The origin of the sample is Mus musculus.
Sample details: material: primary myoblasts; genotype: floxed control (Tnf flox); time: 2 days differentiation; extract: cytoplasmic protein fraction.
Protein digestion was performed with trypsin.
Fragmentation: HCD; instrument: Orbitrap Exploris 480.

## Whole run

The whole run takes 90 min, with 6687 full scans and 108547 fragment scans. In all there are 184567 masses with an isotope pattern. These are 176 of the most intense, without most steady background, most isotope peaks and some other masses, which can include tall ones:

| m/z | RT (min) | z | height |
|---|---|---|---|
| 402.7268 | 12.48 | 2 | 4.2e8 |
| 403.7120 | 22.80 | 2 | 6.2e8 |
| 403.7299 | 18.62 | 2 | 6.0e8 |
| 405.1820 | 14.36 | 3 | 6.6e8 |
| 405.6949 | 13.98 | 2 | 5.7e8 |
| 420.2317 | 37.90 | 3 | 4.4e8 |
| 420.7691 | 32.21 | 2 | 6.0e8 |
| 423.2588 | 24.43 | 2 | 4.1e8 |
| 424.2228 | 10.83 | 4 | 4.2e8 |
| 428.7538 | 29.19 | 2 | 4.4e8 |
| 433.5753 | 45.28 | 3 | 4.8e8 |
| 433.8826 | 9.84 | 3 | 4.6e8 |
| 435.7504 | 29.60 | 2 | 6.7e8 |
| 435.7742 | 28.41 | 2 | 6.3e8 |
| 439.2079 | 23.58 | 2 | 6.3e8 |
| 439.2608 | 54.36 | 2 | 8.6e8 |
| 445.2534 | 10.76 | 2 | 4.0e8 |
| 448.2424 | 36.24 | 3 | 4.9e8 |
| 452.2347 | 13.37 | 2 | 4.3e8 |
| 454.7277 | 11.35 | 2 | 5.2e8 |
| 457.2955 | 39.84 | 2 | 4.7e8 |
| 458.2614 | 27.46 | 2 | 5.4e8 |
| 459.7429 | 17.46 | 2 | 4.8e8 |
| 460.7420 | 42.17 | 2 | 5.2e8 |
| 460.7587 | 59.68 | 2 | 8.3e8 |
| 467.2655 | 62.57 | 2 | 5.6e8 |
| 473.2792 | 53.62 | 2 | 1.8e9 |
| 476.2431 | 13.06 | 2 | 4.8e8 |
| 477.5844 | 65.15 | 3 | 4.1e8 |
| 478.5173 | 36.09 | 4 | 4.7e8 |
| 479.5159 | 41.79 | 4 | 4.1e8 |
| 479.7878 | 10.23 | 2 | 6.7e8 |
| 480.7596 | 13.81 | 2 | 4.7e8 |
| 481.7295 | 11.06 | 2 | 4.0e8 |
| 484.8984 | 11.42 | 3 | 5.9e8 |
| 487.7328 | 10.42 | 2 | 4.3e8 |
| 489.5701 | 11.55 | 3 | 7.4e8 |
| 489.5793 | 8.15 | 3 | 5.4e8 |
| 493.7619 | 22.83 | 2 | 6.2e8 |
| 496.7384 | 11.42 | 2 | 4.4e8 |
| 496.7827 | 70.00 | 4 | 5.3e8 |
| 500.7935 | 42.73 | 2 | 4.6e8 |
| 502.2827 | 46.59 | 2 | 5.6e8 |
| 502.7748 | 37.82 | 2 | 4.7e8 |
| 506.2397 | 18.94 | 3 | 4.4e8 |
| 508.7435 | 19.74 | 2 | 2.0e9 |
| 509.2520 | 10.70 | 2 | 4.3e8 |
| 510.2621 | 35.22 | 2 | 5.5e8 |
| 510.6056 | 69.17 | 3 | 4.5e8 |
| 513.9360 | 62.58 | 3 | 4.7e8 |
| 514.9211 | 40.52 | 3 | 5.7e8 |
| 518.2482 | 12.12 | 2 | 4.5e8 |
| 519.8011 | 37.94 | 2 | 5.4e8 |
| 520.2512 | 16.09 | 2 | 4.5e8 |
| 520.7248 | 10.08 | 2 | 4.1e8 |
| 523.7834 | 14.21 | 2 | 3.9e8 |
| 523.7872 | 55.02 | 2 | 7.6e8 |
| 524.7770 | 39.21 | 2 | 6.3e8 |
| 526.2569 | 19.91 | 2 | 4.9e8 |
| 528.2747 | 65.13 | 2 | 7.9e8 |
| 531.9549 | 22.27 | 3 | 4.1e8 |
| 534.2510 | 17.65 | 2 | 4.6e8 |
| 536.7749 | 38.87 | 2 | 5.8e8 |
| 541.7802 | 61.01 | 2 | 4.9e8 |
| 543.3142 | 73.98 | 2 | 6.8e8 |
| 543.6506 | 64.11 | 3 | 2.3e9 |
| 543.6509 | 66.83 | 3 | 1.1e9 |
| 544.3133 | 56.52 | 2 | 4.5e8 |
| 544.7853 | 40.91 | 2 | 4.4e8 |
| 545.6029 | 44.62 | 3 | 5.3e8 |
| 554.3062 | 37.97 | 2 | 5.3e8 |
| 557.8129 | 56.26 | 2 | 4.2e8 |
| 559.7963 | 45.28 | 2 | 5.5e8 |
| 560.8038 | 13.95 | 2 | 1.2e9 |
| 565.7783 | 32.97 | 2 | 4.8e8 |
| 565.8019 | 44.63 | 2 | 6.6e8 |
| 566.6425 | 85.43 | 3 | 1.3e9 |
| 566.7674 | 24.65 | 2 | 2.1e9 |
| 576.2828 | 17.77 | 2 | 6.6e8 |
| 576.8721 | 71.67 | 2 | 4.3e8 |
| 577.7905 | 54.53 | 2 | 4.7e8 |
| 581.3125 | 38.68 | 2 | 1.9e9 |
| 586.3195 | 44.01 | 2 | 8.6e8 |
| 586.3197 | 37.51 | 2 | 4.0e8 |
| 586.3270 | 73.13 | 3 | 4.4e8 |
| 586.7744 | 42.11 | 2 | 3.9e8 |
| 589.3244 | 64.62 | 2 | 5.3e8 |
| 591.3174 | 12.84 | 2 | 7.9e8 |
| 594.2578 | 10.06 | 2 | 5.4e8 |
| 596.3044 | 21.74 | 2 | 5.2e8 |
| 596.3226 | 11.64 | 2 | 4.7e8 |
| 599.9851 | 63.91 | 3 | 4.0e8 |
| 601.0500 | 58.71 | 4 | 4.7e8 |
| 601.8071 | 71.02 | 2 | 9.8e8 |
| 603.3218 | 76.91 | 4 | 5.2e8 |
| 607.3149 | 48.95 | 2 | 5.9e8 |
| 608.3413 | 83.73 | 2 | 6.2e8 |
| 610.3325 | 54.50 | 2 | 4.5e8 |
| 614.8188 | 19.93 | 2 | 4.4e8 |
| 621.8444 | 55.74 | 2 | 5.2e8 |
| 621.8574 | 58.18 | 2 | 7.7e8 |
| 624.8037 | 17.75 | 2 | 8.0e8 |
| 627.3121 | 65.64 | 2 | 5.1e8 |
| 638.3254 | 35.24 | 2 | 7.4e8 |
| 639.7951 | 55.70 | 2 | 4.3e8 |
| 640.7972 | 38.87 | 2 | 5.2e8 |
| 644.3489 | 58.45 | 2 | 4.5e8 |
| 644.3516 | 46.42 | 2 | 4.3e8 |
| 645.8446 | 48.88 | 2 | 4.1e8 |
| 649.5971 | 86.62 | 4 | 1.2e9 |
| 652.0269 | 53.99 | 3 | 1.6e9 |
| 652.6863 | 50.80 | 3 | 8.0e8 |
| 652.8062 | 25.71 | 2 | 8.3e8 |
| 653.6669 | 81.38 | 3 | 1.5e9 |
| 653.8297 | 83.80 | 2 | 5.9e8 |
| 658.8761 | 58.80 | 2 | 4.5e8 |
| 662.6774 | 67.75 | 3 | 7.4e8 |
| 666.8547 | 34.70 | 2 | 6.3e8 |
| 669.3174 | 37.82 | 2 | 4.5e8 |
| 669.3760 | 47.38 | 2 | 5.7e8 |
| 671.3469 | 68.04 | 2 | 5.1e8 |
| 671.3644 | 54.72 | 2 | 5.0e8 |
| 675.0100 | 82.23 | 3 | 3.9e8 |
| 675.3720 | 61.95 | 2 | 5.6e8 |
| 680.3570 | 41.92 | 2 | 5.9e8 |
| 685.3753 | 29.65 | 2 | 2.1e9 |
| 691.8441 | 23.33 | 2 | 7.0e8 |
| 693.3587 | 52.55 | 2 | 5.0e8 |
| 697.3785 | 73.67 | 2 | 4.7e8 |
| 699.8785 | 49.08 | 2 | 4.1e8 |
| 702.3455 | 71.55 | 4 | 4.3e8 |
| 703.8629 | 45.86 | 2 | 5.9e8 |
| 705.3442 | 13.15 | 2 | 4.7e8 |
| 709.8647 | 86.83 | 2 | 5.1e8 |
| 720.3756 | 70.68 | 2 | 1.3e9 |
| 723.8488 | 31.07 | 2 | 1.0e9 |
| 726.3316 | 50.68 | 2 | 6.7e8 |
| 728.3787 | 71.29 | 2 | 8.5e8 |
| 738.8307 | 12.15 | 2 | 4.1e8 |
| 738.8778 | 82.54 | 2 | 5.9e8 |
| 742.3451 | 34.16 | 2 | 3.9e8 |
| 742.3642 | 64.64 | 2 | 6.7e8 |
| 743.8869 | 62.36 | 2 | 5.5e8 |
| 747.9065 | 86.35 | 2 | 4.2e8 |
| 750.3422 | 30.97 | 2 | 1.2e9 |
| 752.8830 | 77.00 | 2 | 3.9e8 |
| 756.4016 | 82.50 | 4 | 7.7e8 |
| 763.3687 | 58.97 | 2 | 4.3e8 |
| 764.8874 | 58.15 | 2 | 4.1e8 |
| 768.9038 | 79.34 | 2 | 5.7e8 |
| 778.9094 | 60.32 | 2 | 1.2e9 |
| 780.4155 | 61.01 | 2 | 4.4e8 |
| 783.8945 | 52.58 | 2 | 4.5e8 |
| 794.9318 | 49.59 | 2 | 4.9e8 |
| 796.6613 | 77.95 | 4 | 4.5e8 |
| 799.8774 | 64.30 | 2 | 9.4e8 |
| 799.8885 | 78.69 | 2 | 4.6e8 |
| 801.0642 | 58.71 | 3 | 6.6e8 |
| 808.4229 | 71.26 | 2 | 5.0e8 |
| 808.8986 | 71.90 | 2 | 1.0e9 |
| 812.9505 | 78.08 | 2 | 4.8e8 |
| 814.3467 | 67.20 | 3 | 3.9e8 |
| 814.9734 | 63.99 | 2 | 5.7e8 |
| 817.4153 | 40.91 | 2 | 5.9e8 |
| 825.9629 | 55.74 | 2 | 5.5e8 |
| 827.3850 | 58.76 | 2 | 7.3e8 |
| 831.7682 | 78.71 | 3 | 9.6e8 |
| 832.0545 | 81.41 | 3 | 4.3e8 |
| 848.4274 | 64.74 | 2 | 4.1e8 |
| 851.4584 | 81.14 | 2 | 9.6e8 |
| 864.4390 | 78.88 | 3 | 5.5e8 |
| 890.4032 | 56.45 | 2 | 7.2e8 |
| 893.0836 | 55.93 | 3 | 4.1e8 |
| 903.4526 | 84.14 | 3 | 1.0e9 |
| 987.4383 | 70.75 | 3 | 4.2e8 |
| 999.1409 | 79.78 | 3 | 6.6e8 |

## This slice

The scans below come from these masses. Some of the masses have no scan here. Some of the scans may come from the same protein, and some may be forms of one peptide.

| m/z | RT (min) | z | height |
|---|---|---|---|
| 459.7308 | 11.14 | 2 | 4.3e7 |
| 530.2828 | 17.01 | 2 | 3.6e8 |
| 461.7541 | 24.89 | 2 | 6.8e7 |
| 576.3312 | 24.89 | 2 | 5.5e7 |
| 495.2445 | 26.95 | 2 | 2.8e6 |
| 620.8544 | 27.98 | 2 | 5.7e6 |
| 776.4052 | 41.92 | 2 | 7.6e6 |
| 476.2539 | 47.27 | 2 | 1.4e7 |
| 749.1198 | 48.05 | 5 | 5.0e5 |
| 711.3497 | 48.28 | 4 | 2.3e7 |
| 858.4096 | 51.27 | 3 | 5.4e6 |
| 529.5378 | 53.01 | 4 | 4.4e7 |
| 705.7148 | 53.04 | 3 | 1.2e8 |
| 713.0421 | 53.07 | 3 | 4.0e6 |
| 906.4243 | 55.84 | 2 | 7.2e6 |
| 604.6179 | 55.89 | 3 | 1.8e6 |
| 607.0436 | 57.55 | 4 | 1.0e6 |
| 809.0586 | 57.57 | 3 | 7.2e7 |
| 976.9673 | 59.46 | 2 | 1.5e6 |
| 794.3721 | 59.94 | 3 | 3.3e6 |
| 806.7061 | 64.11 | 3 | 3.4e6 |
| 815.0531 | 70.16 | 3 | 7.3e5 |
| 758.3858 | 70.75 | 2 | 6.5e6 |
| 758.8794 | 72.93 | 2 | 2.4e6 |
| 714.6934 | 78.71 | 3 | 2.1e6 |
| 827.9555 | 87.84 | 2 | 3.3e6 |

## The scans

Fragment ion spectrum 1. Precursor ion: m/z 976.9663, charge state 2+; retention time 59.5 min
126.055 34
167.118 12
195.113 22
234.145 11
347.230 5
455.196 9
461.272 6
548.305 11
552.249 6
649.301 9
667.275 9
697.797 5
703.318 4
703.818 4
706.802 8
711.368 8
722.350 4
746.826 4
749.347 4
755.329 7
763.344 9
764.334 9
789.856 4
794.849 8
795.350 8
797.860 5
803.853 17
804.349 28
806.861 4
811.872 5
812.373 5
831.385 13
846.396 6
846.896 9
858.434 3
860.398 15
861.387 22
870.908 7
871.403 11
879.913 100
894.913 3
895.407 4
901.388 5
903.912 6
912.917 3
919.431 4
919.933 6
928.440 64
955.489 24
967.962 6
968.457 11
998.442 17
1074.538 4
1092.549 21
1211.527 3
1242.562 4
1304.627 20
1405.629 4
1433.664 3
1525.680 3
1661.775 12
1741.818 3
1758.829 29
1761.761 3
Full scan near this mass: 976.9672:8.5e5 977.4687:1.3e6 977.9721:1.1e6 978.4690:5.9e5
Peak labels: 234.145 is y2; 347.230 is y3; 461.272 is y4; 548.305 is y5; 711.368 is y6; 858.434 is y7; 955.489 is y8; 1092.549 is y9; 1304.627 is y11; 1433.664 is y12; 1661.775 is y14; 831.385 is y14(2+); 1758.829 is y15; 879.913 is y15(2+); 928.440 is y16(2+); 195.113 is b2; 649.301 is b6; 861.387 is b8; 998.442 is b9; 1242.562 is b11; 1405.629 is b12; 703.318 is b12(2+); 746.826 is b13(2+); 803.853 is b14(2+); 860.398 is b15(2+); 903.912 is b16(2+); 1074.538 is y9-18; 870.908 is y15-18(2+); 871.403 is y15-17(2+); 919.431 is y16-18(2+); 919.933 is y16-17(2+); 794.849 is b14-18(2+); 894.913 is b16-18(2+); 895.407 is b16-17(2+); 167.118 is a2; 967.962 is prec-18(2+); 968.457 is prec-17(2+); 455.196 is internal PPME; 552.249 is internal PPPME; 667.275 is internal PPMEPD; 722.350 is internal PFYSNI; 703.818 is b12(2+) iso1; 795.350 is b14-18(2+) iso1; 804.349 is b14(2+) iso1
Peptide matches:
* PPPPMEPDHPFYSNISK [99%]

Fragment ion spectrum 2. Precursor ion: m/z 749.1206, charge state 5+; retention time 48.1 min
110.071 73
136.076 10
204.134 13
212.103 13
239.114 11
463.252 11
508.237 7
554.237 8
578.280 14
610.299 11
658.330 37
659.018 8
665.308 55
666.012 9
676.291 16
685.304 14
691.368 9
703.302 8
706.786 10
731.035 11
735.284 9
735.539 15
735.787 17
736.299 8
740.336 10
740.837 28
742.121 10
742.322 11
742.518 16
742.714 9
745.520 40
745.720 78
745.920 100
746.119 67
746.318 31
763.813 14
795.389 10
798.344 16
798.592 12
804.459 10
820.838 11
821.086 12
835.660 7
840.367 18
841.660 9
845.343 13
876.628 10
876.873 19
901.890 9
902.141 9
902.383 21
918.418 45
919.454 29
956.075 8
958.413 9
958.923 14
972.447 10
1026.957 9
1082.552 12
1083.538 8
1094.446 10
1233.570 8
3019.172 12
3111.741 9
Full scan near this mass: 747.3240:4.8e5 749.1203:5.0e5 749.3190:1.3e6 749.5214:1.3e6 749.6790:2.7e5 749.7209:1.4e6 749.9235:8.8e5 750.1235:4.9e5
Peak labels: 204.134 is y2; 463.252 is y5; 578.280 is y6; 691.368 is y7; 804.459 is y8; 1082.552 is y10; 610.299 is y11(2+); 958.413 is y17(2+); 1026.957 is y18(2+); 239.114 is b2; 554.237 is b4; 763.813 is b11(2+); 845.343 is b12(2+); 841.660 is b19(3+); 840.367 is y15-18(2+); 745.520 is prec-18(5+); 745.720 is prec-17(5+); 110.071 is imm(H); 136.076 is imm(Y); 745.920 is prec-17(5+) iso1; 746.119 is prec-17(5+) iso2; 746.318 is prec-17(5+) iso3; 958.923 is y17(2+) iso1
Peptide matches:
* HTWEWHSC[Carbamidomethyl]HQHYHSMDEFSHYDLLDASTGK [90%]

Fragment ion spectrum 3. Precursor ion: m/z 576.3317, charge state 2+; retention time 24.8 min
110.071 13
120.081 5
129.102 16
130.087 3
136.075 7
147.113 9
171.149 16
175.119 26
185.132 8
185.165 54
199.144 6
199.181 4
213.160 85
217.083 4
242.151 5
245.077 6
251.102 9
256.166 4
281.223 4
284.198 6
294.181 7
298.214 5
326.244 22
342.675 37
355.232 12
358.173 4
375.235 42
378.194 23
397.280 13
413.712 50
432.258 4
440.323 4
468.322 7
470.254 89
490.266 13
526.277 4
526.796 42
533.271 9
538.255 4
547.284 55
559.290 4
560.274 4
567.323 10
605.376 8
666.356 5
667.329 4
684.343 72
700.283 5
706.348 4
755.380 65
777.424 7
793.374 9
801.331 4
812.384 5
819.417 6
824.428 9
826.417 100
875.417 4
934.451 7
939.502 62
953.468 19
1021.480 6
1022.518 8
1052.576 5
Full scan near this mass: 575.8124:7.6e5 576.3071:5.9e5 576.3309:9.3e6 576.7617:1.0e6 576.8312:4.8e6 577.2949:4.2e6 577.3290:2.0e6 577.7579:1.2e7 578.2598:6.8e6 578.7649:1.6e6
Peak labels: 175.119 is y1; 375.235 is y3; 490.266 is y4; 547.284 is y5; 684.343 is y6; 342.675 is y6(2+); 755.380 is y7; 378.194 is y7(2+); 826.417 is y8; 413.712 is y8(2+); 939.502 is y9; 470.254 is y9(2+); 1052.576 is y10; 526.796 is y10(2+); 213.160 is b2; 326.244 is b3; 397.280 is b4; 468.322 is b5; 605.376 is b6; 777.424 is b8; 185.165 is a2; 440.323 is a5; 567.323 is prec-18(2+); 256.166 is internal IAA; 298.214 is internal LIA; 110.071 is imm(H)
Peptide matches:
* VLIAAHGN[Deamidated]SLR [99%]

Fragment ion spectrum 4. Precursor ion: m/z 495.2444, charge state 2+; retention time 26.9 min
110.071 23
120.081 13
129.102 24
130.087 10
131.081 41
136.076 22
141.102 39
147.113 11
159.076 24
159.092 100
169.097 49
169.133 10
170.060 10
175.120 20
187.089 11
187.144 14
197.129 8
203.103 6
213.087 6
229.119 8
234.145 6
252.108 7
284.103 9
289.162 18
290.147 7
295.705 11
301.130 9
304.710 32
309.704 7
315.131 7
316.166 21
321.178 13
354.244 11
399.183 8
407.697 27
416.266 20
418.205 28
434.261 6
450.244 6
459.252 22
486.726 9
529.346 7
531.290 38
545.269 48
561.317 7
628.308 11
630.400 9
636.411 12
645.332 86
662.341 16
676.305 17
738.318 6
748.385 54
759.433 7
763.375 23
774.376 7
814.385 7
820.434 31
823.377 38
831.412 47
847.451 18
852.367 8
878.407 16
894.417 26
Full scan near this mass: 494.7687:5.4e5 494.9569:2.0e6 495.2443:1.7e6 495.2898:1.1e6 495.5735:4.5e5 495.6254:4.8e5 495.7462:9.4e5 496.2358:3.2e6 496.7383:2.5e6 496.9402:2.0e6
Peak labels: 175.120 is y1; 289.162 is y2; 418.205 is y3; 531.290 is y4; 645.332 is y5; 831.412 is y6; 159.076 is b2; 628.308 is y5-17; 814.385 is y6-17; 407.697 is y6-17(2+); 131.081 is a2; 486.726 is prec-17(2+); 159.092 is imm(W)
Peptide matches:
* SAWNLENR [99%]

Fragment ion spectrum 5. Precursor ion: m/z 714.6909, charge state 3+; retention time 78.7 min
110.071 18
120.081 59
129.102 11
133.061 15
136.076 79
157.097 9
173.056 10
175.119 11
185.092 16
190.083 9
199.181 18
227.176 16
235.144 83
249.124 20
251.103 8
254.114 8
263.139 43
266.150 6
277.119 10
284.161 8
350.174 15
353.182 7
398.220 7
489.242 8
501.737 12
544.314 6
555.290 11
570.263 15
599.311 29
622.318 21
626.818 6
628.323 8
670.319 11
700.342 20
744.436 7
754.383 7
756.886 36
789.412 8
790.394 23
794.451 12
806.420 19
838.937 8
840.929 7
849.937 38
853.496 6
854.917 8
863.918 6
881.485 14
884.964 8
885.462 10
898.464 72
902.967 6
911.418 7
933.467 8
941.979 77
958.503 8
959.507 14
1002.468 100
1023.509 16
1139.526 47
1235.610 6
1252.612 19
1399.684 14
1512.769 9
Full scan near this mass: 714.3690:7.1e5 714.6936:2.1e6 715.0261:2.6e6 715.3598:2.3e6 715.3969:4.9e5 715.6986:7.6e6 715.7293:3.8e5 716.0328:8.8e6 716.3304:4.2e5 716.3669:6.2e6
Peak labels: no ion series assigned
Peptide matches: no reliable match

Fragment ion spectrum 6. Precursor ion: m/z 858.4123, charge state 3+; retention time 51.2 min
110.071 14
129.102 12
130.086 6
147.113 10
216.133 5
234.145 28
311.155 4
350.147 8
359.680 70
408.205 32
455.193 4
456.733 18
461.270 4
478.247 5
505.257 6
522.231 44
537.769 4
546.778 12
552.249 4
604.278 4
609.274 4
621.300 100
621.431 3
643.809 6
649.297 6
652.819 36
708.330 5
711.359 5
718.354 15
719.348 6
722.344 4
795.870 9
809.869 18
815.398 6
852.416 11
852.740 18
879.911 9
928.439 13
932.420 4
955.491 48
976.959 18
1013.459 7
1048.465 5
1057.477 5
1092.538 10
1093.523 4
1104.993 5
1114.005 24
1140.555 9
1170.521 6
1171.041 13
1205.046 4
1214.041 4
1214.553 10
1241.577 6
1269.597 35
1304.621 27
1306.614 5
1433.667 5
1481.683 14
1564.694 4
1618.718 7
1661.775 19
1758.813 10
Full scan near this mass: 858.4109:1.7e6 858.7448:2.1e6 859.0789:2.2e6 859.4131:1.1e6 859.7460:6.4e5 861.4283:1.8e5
Compared with scan 1, this peptide measures about 620.30 Da heavier. The peaks in common include scan 1's y8, y9, y11, y12, y14, y15, y15(2+) and y16(2+). Moved by the same mass, divided by the ion's charge: scan 1's b2 to 815.398 (b7 here), b6 to 1269.597 (b11 here), b8 to 1481.683 (b13 here), b9 to 1618.718 (b14 here), b12(2+) to 1013.459 (b17(2+) here).
Peak labels: 147.113 is y1; 234.145 is y2; 461.270 is y4; 711.359 is y6; 955.491 is y8; 478.247 is y8(2+); 1092.538 is y9; 546.778 is y9(2+); 1304.621 is y11; 652.819 is y11(2+); 1433.667 is y12; 1564.694 is y13; 1661.775 is y14; 1758.813 is y15; 879.911 is y15(2+); 928.439 is y16(2+); 976.959 is y17(2+); 522.231 is b4; 621.300 is b5; 311.155 is b5(2+); 718.354 is b6; 359.680 is b6(2+); 815.398 is b7; 408.205 is b7(2+); 456.733 is b8(2+); 505.257 is b9(2+); 1140.555 is b10; 1269.597 is b11; 1481.683 is b13; 1618.718 is b14; 809.869 is b14(2+); 1013.459 is b17(2+); 1114.005 is b19(2+); 1170.521 is b20(2+); 1214.041 is b21(2+); 129.102 is y1-18; 130.086 is y1-17; 216.133 is y2-18; 537.769 is y9-18(2+); 643.809 is y11-18(2+); 708.330 is y12-18(2+); 604.278 is b5-17; 1048.465 is b18-17(2+); 1104.993 is b19-18(2+); 1205.046 is b21-18(2+); 852.416 is prec-18(3+); 852.740 is prec-17(3+); 350.147 is internal PDH; 455.193 is internal PPME; 552.249 is internal PPPME; 649.297 is internal PPPPME; 110.071 is imm(H)
Peptide matches:
* RSYDVPPPPMEPDHPFYSNISK [99%]

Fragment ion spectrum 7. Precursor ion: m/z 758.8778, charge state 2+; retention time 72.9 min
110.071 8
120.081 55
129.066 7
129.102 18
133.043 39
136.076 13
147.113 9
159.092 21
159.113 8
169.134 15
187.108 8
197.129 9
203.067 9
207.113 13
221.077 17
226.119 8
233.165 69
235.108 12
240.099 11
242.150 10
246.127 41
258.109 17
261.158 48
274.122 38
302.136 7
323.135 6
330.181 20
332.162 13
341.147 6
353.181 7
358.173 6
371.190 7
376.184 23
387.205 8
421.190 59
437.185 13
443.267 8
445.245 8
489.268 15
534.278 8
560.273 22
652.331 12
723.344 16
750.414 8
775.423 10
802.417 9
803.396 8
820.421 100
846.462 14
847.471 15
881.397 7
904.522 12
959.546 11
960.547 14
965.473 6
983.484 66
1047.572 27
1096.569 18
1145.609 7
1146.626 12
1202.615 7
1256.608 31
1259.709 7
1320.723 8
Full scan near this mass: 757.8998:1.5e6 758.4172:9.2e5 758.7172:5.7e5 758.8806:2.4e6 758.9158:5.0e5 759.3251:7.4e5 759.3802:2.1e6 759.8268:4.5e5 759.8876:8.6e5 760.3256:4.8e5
Peak labels: 147.113 is y1; 376.184 is y3; 489.268 is y4; 652.331 is y5; 820.421 is y7; 983.484 is y8; 1096.569 is y9; 1256.608 is y10; 261.158 is b2; 421.190 is b3; 534.278 is b4; 129.102 is y1-18; 358.173 is y3-18; 803.396 is y7-17; 233.165 is a2; 207.113 is internal AY-28; 235.108 is internal AY; 246.127 is internal IC[Carbamidomethyl]-28; 274.122 is internal IC[Carbamidomethyl]; 332.162 is internal YPA; 387.205 is internal IC[Carbamidomethyl]I; 437.185 is internal C[Carbamidomethyl]IY; 445.245 is internal IYPA; 120.081 is imm(F); 133.043 is imm(C(cam)); 136.076 is imm(Y)
Peptide matches:
* FIC[Carbamidomethyl]IYPAYLNN[Deamidated]K [80%]
* FIC[Carbamidomethyl]IYPAYLN[Deamidated]NK [15%]

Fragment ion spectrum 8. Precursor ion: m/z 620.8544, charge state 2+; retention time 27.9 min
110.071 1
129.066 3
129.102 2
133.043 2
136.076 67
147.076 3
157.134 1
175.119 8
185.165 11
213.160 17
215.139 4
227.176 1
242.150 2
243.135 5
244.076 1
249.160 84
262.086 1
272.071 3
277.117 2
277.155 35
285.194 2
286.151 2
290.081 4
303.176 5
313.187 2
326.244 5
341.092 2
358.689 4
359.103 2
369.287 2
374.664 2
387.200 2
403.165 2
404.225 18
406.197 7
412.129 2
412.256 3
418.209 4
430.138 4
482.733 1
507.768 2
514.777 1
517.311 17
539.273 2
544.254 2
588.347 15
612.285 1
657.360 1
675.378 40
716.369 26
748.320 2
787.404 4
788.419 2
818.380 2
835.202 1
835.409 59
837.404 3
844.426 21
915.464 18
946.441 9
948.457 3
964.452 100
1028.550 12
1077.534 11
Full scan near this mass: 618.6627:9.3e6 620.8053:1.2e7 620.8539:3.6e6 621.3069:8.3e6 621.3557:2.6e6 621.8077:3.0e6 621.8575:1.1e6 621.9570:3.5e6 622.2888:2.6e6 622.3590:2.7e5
Peak labels: 175.119 is y1; 303.176 is y2; 716.369 is y6; 358.689 is y6(2+); 787.404 is y7; 844.426 is y8; 915.464 is y9; 1028.550 is y10; 514.777 is y10(2+); 213.160 is b2; 326.244 is b3; 286.151 is y2-17; 185.165 is a2
Peptide matches:
* VLLAGAPQTSQR [98%]
Probable co-eluting peptide: YLEC[Carbamidomethyl]SALTQR, charge 2, m/z 620.80; its peaks: 277.155 is b2; 404.225 is y3; 406.197 is b3; 517.311 is y4; 588.347 is y5; 675.378 is y6; 835.409 is y7; 964.452 is y8; 1077.534 is y9

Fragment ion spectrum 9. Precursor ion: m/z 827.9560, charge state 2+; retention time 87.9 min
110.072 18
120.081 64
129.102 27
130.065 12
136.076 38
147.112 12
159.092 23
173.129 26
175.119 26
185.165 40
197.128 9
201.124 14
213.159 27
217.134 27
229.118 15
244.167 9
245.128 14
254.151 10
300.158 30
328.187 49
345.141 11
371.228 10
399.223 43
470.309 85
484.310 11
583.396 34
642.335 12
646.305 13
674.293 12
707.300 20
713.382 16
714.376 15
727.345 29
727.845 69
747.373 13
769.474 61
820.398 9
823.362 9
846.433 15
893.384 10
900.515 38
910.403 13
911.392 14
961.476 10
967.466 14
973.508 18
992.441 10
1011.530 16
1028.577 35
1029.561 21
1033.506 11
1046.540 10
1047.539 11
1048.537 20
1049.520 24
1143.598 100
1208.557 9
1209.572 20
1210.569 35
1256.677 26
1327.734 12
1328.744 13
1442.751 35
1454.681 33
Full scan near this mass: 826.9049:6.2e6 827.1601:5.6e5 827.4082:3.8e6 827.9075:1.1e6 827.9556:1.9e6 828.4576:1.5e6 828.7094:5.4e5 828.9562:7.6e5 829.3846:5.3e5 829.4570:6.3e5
Peak labels: 175.119 is y1; 470.309 is y4; 583.396 is y5; 769.474 is y6; 900.515 is y7; 1028.577 is y8; 1143.598 is y9; 1256.677 is y10; 1327.734 is y11; 1442.751 is y12; 213.159 is b2; 328.187 is b3; 399.223 is b4; 185.165 is a2; 371.228 is a4; 197.128 is internal PV; 201.124 is internal LD-28; 229.118 is internal LD; 300.158 is internal LDA; 159.092 is imm(W); 1328.744 is y11 iso1
Peptide matches:
* VLDAIDQMWLPVVR [99%]

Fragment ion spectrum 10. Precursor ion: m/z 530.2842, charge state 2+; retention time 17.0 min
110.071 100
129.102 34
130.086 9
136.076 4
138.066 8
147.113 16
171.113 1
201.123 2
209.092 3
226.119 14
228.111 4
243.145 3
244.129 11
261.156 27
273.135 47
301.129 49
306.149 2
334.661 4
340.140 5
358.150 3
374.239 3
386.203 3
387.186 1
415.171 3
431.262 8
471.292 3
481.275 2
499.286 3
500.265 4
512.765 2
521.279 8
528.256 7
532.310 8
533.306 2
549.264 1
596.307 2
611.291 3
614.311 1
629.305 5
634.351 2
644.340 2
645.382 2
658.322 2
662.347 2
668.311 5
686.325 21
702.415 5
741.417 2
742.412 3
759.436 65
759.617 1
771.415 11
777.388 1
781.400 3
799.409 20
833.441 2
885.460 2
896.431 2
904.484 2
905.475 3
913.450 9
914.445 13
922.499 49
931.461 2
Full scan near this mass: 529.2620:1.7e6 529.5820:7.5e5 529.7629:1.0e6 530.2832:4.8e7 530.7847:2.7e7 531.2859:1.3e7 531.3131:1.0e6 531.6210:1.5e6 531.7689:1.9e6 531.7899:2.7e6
Peak labels: 147.113 is y1; 261.156 is y2; 374.239 is y3; 431.262 is y4; 532.310 is y5; 702.415 is y7; 759.436 is y8; 922.499 is y9; 301.129 is b2; 358.150 is b3; 415.171 is b4; 528.256 is b5; 629.305 is b6; 686.325 is b7; 799.409 is b8; 913.450 is b9; 129.102 is y1-18; 130.086 is y1-17; 243.145 is y2-18; 244.129 is y2-17; 742.412 is y8-17; 904.484 is y9-18; 905.475 is y9-17; 340.140 is b3-18; 611.291 is b6-18; 306.149 is b6-18(2+); 668.311 is b7-18; 334.661 is b7-18(2+); 781.400 is b8-18; 896.431 is b9-17; 273.135 is a2; 500.265 is a5; 771.415 is a8; 885.460 is a9; 521.279 is prec-18(2+); 171.113 is internal GL; 386.203 is internal TGLN; 110.071 is imm(H); 136.076 is imm(Y)
Peptide matches:
* HYGGLTGLNK [99%]

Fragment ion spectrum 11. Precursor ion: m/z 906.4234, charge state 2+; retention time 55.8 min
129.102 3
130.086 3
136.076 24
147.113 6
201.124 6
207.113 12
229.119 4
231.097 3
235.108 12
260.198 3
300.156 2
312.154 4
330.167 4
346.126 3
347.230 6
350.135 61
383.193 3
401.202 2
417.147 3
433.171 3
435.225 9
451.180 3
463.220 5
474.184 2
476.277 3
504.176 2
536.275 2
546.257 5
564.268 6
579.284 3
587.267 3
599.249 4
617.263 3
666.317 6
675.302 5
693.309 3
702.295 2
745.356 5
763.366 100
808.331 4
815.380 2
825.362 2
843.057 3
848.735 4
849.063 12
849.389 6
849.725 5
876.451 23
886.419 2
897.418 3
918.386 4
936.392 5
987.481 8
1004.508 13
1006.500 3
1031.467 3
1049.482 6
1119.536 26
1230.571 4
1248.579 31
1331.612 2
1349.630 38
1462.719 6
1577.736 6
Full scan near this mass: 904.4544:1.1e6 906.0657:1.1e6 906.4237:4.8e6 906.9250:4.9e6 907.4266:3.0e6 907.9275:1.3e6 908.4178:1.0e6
Peak labels: 147.113 is y1; 260.198 is y2; 347.230 is y3; 476.277 is y4; 579.284 is y5; 666.317 is y6; 763.366 is y7; 876.451 is y8; 1004.508 is y9; 1119.536 is y10; 1248.579 is y11; 1349.630 is y12; 1462.719 is y13; 1577.736 is y14; 235.108 is b2; 350.135 is b3; 463.220 is b4; 564.268 is b5; 693.309 is b6; 808.331 is b7; 936.392 is b8; 1049.482 is b9; 129.102 is y1-18; 130.086 is y1-17; 745.356 is y7-18; 987.481 is y9-17; 1230.571 is y11-18; 1331.612 is y12-18; 546.257 is b5-18; 675.302 is b6-18; 918.386 is b8-18; 1031.467 is b9-18; 207.113 is a2; 435.225 is a4; 536.275 is a5; 897.418 is prec-18(2+); 201.124 is internal SL; 229.119 is internal DL; 231.097 is internal TE; 300.156 is internal ADL; 312.154 is internal DLT-18; 330.167 is internal DLT; 346.126 is internal TED; 401.202 is internal ADLT; 417.147 is internal PSCE; 474.184 is internal TEDQ; 504.176 is internal PSCES; 617.263 is internal PSCESL; 136.076 is imm(Y)
Peptide matches:
* YADLTEDQLPSCESLK [99%]

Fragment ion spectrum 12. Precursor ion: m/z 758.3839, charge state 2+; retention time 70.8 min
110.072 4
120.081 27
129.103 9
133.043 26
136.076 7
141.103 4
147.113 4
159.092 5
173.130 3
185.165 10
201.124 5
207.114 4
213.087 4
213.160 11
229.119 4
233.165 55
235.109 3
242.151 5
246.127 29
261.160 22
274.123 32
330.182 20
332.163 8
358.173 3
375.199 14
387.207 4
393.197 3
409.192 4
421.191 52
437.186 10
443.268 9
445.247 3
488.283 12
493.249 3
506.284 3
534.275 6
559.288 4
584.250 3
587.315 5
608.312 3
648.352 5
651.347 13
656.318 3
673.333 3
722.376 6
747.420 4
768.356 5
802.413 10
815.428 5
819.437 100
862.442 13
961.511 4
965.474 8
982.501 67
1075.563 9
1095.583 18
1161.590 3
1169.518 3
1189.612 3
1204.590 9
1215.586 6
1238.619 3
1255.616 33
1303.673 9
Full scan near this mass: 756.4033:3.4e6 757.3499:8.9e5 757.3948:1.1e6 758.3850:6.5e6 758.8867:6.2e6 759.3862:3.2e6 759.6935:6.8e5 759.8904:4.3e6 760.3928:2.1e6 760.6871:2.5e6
Peak labels: 147.113 is y1; 375.199 is y3; 488.283 is y4; 651.347 is y5; 819.437 is y7; 982.501 is y8; 1095.583 is y9; 261.160 is b2; 421.191 is b3; 534.275 is b4; 1255.616 is b10; 129.103 is y1-18; 358.173 is y3-17; 802.413 is y7-17; 965.474 is y8-17; 233.165 is a2; 393.197 is a3; 207.114 is internal AY-28; 235.109 is internal AY; 246.127 is internal IC[Carbamidomethyl]-28; 274.123 is internal IC[Carbamidomethyl]; 332.163 is internal YPA; 387.207 is internal IC[Carbamidomethyl]I; 437.186 is internal C[Carbamidomethyl]IY; 445.247 is internal IYPA; 559.288 is internal PAYLN; 673.333 is internal PAYLNN; 120.081 is imm(F); 133.043 is imm(C(cam)); 136.076 is imm(Y)
Peptide matches:
* FIC[Carbamidomethyl]IYPAYLNNK [90%]
Probable co-eluting peptide: LVVENVDVLTQMR, charge 2, m/z 758.41; its peaks: 213.160 is b2; 648.352 is y5; 747.420 is y6; 862.442 is y7; 961.511 is y8; 1075.563 is y9; 1303.673 is y11

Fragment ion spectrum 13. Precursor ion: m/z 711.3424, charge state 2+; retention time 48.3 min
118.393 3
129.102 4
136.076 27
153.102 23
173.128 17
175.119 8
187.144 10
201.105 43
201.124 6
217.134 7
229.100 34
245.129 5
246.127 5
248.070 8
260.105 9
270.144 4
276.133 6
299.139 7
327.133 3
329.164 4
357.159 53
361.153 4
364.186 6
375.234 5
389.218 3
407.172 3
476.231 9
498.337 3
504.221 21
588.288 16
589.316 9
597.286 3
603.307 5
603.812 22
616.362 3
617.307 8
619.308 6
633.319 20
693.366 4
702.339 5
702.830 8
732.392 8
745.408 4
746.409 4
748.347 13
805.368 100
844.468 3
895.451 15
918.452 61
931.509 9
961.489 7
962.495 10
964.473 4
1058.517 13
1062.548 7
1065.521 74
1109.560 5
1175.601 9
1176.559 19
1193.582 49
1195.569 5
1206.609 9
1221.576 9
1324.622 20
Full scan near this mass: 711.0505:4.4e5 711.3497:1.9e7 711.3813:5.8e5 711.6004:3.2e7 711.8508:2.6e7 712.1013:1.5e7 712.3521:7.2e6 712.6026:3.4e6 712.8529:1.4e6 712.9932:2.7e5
Peak labels: 175.119 is y1; 375.234 is y3; 633.319 is y5; 748.347 is y6; 805.368 is y7; 918.452 is y8; 1065.521 is y9; 1193.582 is y10; 1324.622 is y11; 229.100 is b2; 357.159 is b3; 617.307 is b5; 1176.559 is y10-17; 588.288 is y10-18(2+); 201.105 is a2; 329.164 is a3; 589.316 is a5; 702.339 is prec-18(2+); 702.830 is prec-17(2+); 173.128 is internal TV-28; 201.124 is internal TV; 260.105 is internal MQ; 276.133 is internal QF; 389.218 is internal QFL; 407.172 is internal MQF
Peptide matches:
* PMQFLGDEETVR [99%]

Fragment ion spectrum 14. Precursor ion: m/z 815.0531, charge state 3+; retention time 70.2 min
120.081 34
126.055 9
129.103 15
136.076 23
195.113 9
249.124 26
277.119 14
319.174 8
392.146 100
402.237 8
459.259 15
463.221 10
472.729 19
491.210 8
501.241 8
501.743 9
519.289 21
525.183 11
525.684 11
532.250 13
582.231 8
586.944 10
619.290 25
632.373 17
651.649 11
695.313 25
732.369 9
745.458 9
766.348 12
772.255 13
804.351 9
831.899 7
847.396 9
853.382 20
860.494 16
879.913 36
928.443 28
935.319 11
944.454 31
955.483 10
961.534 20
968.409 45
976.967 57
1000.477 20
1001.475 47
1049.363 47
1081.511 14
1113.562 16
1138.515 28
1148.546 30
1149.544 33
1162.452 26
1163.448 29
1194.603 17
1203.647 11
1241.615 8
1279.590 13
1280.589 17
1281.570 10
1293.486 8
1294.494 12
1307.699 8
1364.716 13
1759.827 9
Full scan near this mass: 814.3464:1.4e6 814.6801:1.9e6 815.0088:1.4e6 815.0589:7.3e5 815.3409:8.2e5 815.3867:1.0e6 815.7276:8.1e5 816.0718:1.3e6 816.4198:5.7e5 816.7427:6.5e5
Peak labels: 955.483 is y8; 879.913 is y15(2+); 928.443 is y16(2+); 976.967 is y17(2+); 277.119 is b2; 392.146 is b3; 491.210 is b4; 129.103 is y1-18; 249.124 is a2; 463.221 is a4; 120.081 is imm(F); 136.076 is imm(Y)
Peptide matches:
* [Delta:H(2)C(2)]-SYDVPPPPMEPDHPFYSNISK [30%]
* anything else [70%]

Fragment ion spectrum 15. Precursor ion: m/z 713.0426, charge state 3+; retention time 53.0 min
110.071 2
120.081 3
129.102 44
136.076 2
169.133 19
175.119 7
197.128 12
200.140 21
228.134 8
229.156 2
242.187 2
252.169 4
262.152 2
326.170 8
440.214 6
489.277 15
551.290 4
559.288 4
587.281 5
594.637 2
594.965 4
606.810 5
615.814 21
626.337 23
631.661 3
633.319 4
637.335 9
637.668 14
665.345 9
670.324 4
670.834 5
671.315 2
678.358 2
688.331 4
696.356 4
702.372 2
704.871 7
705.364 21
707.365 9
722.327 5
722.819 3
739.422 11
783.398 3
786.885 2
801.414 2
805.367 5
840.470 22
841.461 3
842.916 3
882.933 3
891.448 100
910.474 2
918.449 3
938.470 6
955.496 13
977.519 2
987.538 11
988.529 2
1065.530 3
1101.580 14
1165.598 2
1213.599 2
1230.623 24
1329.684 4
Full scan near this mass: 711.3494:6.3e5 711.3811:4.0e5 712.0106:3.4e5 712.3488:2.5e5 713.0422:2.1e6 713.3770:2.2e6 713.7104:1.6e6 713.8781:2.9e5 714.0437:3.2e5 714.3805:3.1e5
Peak labels: no ion series assigned
Peptide matches: no confident match

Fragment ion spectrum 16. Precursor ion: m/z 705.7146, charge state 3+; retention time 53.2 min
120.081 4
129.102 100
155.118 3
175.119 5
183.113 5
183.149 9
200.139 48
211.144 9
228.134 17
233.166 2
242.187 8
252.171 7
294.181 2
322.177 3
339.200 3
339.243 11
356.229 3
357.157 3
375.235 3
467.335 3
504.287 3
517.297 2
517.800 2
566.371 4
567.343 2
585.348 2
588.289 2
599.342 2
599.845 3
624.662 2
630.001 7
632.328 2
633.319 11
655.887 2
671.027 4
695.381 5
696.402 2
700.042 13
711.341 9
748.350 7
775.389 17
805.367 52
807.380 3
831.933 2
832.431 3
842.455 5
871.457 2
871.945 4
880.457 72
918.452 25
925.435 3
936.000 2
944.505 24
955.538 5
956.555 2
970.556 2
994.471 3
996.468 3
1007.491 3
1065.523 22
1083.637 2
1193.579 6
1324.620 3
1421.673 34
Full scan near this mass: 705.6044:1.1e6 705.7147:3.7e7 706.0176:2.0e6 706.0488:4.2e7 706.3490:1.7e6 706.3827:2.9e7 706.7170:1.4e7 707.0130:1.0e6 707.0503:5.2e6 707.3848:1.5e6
Against scan 13, the neutral mass is about 693.45 Da heavier. Recurring here: that scan's y3, y5, y6, y7, y8, y9, y10 and y11.
Peak labels: 175.119 is y1; 375.235 is y3; 633.319 is y5; 748.350 is y6; 805.367 is y7; 918.452 is y8; 1065.523 is y9; 1193.579 is y10; 1324.620 is y11; 1421.673 is y12; 711.341 is y12(2+); 775.389 is y13(2+); 831.933 is y14(2+); 880.457 is y15(2+); 944.505 is y16(2+); 630.001 is y16(3+); 228.134 is b2; 356.229 is b3; 566.371 is b5; 599.342 is b10(2+); 655.887 is b11(2+); 588.289 is y10-18(2+); 871.457 is y15-18(2+); 871.945 is y15-17(2+); 339.200 is b3-17; 517.297 is b9-17(2+); 200.139 is a2; 700.042 is prec-17(3+); 183.149 is internal PI-28; 211.144 is internal PI; 242.187 is internal LK; 357.157 is internal PMQ; 467.335 is internal KPIK; 120.081 is imm(F); 517.800 is b9-17(2+) iso1; 599.845 is b10(2+) iso1; 832.431 is y14(2+) iso1
Peptide matches:
* NLKPIKPMQFLGDEETVR [99%]

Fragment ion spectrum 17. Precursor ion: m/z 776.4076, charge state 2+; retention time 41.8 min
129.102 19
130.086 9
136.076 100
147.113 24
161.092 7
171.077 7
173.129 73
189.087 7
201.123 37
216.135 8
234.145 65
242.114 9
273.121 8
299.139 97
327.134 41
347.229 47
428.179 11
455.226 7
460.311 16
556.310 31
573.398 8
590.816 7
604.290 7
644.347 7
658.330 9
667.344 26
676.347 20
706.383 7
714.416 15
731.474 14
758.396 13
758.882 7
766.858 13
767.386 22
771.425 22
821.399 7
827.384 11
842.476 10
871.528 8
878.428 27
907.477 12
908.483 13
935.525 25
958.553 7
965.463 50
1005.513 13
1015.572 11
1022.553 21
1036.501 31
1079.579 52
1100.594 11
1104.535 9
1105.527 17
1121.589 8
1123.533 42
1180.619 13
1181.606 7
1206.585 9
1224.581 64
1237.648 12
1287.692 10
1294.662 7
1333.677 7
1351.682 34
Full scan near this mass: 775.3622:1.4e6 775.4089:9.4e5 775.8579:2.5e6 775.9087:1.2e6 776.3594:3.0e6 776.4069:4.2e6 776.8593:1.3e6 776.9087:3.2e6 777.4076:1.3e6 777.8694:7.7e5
Peak labels: no ion series assigned
Peptide matches: no confident match
Some peaks fit a peptide that may have been co-isolated: YYTSASGDEMVSLK, charge 2, m/z 775.86; its peaks: 147.113 is y1; 327.134 is b2; 347.229 is y3; 428.179 is b3; 706.383 is y6; 878.428 is y8; 965.463 is y9; 1036.501 is y10; 1123.533 is y11; 1224.581 is y12

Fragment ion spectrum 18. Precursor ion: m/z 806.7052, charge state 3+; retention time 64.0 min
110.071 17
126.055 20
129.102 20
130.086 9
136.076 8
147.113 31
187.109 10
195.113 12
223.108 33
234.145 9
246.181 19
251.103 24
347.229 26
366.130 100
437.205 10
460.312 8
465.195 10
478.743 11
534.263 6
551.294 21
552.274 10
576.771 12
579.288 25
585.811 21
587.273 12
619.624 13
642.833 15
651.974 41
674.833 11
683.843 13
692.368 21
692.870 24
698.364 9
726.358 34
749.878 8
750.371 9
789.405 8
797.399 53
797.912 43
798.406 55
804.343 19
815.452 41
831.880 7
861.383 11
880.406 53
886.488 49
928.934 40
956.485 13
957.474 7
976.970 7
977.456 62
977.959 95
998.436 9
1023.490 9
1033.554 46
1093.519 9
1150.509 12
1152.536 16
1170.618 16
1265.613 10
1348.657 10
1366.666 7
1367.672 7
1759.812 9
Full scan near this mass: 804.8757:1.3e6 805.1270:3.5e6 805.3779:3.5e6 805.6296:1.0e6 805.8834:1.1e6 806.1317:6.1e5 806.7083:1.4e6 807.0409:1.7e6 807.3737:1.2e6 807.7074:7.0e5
Peak labels: 147.113 is y1; 234.145 is y2; 347.229 is y3; 956.485 is y8; 478.743 is y8(2+); 831.880 is y14(2+); 1759.812 is y15; 880.406 is y15(2+); 928.934 is y16(2+); 977.456 is y17(2+); 251.103 is b2; 366.130 is b3; 465.195 is b4; 129.102 is y1-18; 130.086 is y1-17; 223.108 is a2; 437.205 is a4; 110.071 is imm(H); 136.076 is imm(Y); 977.959 is y17(2+) iso1
Peptide matches:
* SYDVPPPPMEPDHPFYSN[Deamidated]ISK [95%]

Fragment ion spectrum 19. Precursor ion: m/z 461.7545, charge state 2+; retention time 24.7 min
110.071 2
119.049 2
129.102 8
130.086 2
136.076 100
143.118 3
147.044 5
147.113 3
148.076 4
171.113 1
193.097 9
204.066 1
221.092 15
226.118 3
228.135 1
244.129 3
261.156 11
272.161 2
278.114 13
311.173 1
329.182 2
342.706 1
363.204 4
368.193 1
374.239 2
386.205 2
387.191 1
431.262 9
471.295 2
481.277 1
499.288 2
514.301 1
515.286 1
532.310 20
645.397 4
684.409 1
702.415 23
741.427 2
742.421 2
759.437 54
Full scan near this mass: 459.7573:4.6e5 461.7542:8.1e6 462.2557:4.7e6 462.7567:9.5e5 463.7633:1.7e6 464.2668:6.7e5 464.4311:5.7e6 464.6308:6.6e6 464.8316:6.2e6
Against scan 10, this peptide measures about 137.06 Da lighter. Shared peaks include scan 10's y1, y2, y3, y4, y5, y7 and y8. Shifted by that mass: that scan's b3 to 221.092 (b2 here), b4 to 278.114 (b3 here).
Peak labels: 147.113 is y1; 261.156 is y2; 374.239 is y3; 431.262 is y4; 532.310 is y5; 645.397 is y6; 702.415 is y7; 759.437 is y8; 221.092 is b2; 278.114 is b3; 129.102 is y1-18; 130.086 is y1-17; 244.129 is y2-17; 514.301 is y5-18; 515.286 is y5-17; 684.409 is y7-18; 342.706 is y7-18(2+); 741.427 is y8-18; 193.097 is a2; 143.118 is internal GL-28; 171.113 is internal GL; 228.135 is internal LN; 272.161 is internal GLT; 329.182 is internal GGLT; 386.205 is internal TGLN; 136.076 is imm(Y)
Peptide matches:
* YGGLTGLNK [99%]

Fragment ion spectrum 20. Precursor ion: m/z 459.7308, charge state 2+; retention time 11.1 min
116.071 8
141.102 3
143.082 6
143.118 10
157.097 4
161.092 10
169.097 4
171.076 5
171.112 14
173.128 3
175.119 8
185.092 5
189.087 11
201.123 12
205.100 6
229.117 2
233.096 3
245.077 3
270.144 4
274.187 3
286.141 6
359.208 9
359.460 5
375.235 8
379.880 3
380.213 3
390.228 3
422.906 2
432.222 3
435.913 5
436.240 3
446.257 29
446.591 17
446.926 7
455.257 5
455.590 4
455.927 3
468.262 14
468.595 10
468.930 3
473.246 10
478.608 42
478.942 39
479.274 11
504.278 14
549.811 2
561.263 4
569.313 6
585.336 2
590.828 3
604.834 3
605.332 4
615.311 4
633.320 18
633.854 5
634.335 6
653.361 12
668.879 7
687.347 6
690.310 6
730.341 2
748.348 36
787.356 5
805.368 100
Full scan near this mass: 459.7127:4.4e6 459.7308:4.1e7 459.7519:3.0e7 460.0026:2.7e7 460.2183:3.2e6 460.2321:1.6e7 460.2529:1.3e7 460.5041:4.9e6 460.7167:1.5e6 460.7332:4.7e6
Relative to scan 13, this peptide measures about 503.22 Da lighter. The peaks in common include scan 13's y1, y3, y5, y6 and y7.
Peak labels: 175.119 is y1; 274.187 is y2; 375.235 is y3; 504.278 is y4; 633.320 is y5; 748.348 is y6; 805.368 is y7; 171.112 is b2; 286.141 is b3; 615.311 is y5-18; 730.341 is y6-18; 787.356 is y7-18; 143.118 is a2
Peptide matches:
* LGDEETVR [99%]

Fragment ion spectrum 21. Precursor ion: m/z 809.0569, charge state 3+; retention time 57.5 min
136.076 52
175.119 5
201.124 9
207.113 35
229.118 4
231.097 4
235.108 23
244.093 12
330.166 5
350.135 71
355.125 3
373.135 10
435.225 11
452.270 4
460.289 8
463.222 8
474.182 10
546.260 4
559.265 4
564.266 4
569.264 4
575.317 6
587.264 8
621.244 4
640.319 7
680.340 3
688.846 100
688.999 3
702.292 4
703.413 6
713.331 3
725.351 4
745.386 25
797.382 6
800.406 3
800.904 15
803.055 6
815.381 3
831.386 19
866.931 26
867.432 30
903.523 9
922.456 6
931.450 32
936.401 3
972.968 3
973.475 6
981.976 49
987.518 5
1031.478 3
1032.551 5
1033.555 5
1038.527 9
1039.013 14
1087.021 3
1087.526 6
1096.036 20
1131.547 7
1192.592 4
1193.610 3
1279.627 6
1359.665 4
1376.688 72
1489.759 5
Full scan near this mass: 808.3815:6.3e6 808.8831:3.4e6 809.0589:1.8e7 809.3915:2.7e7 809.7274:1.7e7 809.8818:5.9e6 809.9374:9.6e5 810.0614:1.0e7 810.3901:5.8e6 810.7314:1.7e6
Compared with scan 11, this peptide measures about 613.32 Da heavier. Recurring here: that scan's b2, b3, b4, b5 and b8. Moved by the same mass: that scan's y5 to 1192.592 (y10 here), y6 to 1279.627 (y11 here), y7 to 1376.688 (y12 here), y8 to 1489.759 (y13 here).
Peak labels: 175.119 is y1; 460.289 is y4; 575.317 is y5; 703.413 is y6; 903.523 is y8; 452.270 is y8(2+); 1032.551 is y9; 1192.592 is y10; 1279.627 is y11; 640.319 is y11(2+); 1376.688 is y12; 688.846 is y12(2+); 1489.759 is y13; 745.386 is y13(2+); 866.931 is y15(2+); 931.450 is y16(2+); 981.976 is y17(2+); 1038.527 is y18(2+); 1096.036 is y19(2+); 1131.547 is y20(2+); 235.108 is b2; 350.135 is b3; 463.222 is b4; 564.266 is b5; 936.401 is b8; 1359.665 is y12-17; 680.340 is y12-17(2+); 800.406 is y14-18(2+); 800.904 is y14-17(2+); 922.456 is y16-18(2+); 972.968 is y17-18(2+); 973.475 is y17-17(2+); 1087.021 is y19-18(2+); 1087.526 is y19-17(2+); 546.260 is b5-18; 1031.478 is b9-18; 207.113 is a2; 435.225 is a4; 803.055 is prec-18(3+); 201.124 is internal SL; 229.118 is internal DL; 231.097 is internal TE; 244.093 is internal DQ; 330.166 is internal DLT; 355.125 is internal EDQ-18; 373.135 is internal EDQ; 474.182 is internal TEDQ; 136.076 is imm(Y); 867.432 is y15(2+) iso1; 1033.555 is y9 iso1
Peptide matches:
* YADLTEDQLPSC[Carbamidomethyl]ESLKDTIAR [99%]

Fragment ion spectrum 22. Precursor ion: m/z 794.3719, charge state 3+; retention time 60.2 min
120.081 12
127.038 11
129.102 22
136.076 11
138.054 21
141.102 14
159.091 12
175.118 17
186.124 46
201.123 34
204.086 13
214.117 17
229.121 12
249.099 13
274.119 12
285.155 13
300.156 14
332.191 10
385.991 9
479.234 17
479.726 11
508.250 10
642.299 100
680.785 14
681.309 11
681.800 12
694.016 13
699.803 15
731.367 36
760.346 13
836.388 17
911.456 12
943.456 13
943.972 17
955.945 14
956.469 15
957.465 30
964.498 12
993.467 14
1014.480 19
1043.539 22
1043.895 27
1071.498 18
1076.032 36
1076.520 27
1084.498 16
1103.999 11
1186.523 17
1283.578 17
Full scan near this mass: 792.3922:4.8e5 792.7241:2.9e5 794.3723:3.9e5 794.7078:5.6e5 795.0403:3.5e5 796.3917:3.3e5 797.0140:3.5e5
Peak labels: no ion series assigned
Peptide matches: none found

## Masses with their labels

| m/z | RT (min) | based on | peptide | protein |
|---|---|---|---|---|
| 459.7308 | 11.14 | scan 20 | LGDEETVR | Pgam1 (or a close relative) |
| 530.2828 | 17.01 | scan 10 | HYGGLTGLNK | Pgam1 (or a close relative) |
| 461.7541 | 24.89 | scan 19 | YGGLTGLNK | Pgam1 (or a close relative) |
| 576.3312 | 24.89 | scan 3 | VLIAAHGN[Deamidated]SLR | Pgam1 (or a close relative) |
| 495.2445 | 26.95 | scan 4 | SAWNLENR | Pgam1 |
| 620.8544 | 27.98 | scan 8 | VLLAGAPQTSQR | Loxl1 |
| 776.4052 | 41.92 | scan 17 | unassigned | - |
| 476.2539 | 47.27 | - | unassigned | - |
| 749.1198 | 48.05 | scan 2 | HTWEWHSC[Carbamidomethyl]HQHYHSMDEFSHYDLLDASTGK | Loxl1 |
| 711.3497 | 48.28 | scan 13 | PMQFLGDEETVR | Pgam1 |
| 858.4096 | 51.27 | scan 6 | RSYDVPPPPMEPDHPFYSNISK | Pgam1 |
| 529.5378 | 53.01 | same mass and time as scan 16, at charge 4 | NLKPIKPMQFLGDEETVR | Pgam1 |
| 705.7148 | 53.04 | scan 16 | NLKPIKPMQFLGDEETVR | Pgam1 |
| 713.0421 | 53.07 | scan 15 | unassigned | - |
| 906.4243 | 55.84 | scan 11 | YADLTEDQLPSCESLK | Pgam1 |
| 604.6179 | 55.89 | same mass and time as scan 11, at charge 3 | YADLTEDQLPSCESLK | Pgam1 |
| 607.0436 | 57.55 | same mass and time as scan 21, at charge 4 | YADLTEDQLPSC[Carbamidomethyl]ESLKDTIAR | Pgam1 |
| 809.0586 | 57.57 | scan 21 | YADLTEDQLPSC[Carbamidomethyl]ESLKDTIAR | Pgam1 |
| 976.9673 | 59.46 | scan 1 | PPPPMEPDHPFYSNISK | Pgam1 |
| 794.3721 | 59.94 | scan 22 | unassigned | - |
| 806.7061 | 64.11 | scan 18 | SYDVPPPPMEPDHPFYSN[Deamidated]ISK | Pgam1 |
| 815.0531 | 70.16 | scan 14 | [Delta:H(2)C(2)]-SYDVPPPPMEPDHPFYSNISK (only a guess) | Pgam1, if the peptide is right |
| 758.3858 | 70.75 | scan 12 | FIC[Carbamidomethyl]IYPAYLNNK | Srp19 |
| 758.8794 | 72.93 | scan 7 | FIC[Carbamidomethyl]IYPAYLNN[Deamidated]K (site uncertain) | Srp19 |
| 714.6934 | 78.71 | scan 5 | unassigned | - |
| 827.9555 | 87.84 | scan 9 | VLDAIDQMWLPVVR | Pgam1 |

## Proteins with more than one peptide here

- Scans 1, 3, 4, 6, 9, 10, 11, 13, 16, 18, 19, 20 and 21: 13 peptides of Phosphoglycerate mutase 1 (Pgam1, Q9DBJ1). These scans cover residues 14-21, 70-83, 91-100, 117-138, 142-162, 181-191 and 223-240 of its 254 residues. 4 of the peptides could also come from a close relative. Scan 14 may belong here too.
- Scans 2 and 8: 2 peptides of Lysyl oxidase homolog 1 (Loxl1, P97873). These scans cover residues 75-86 and 474-503 of its 607 residues.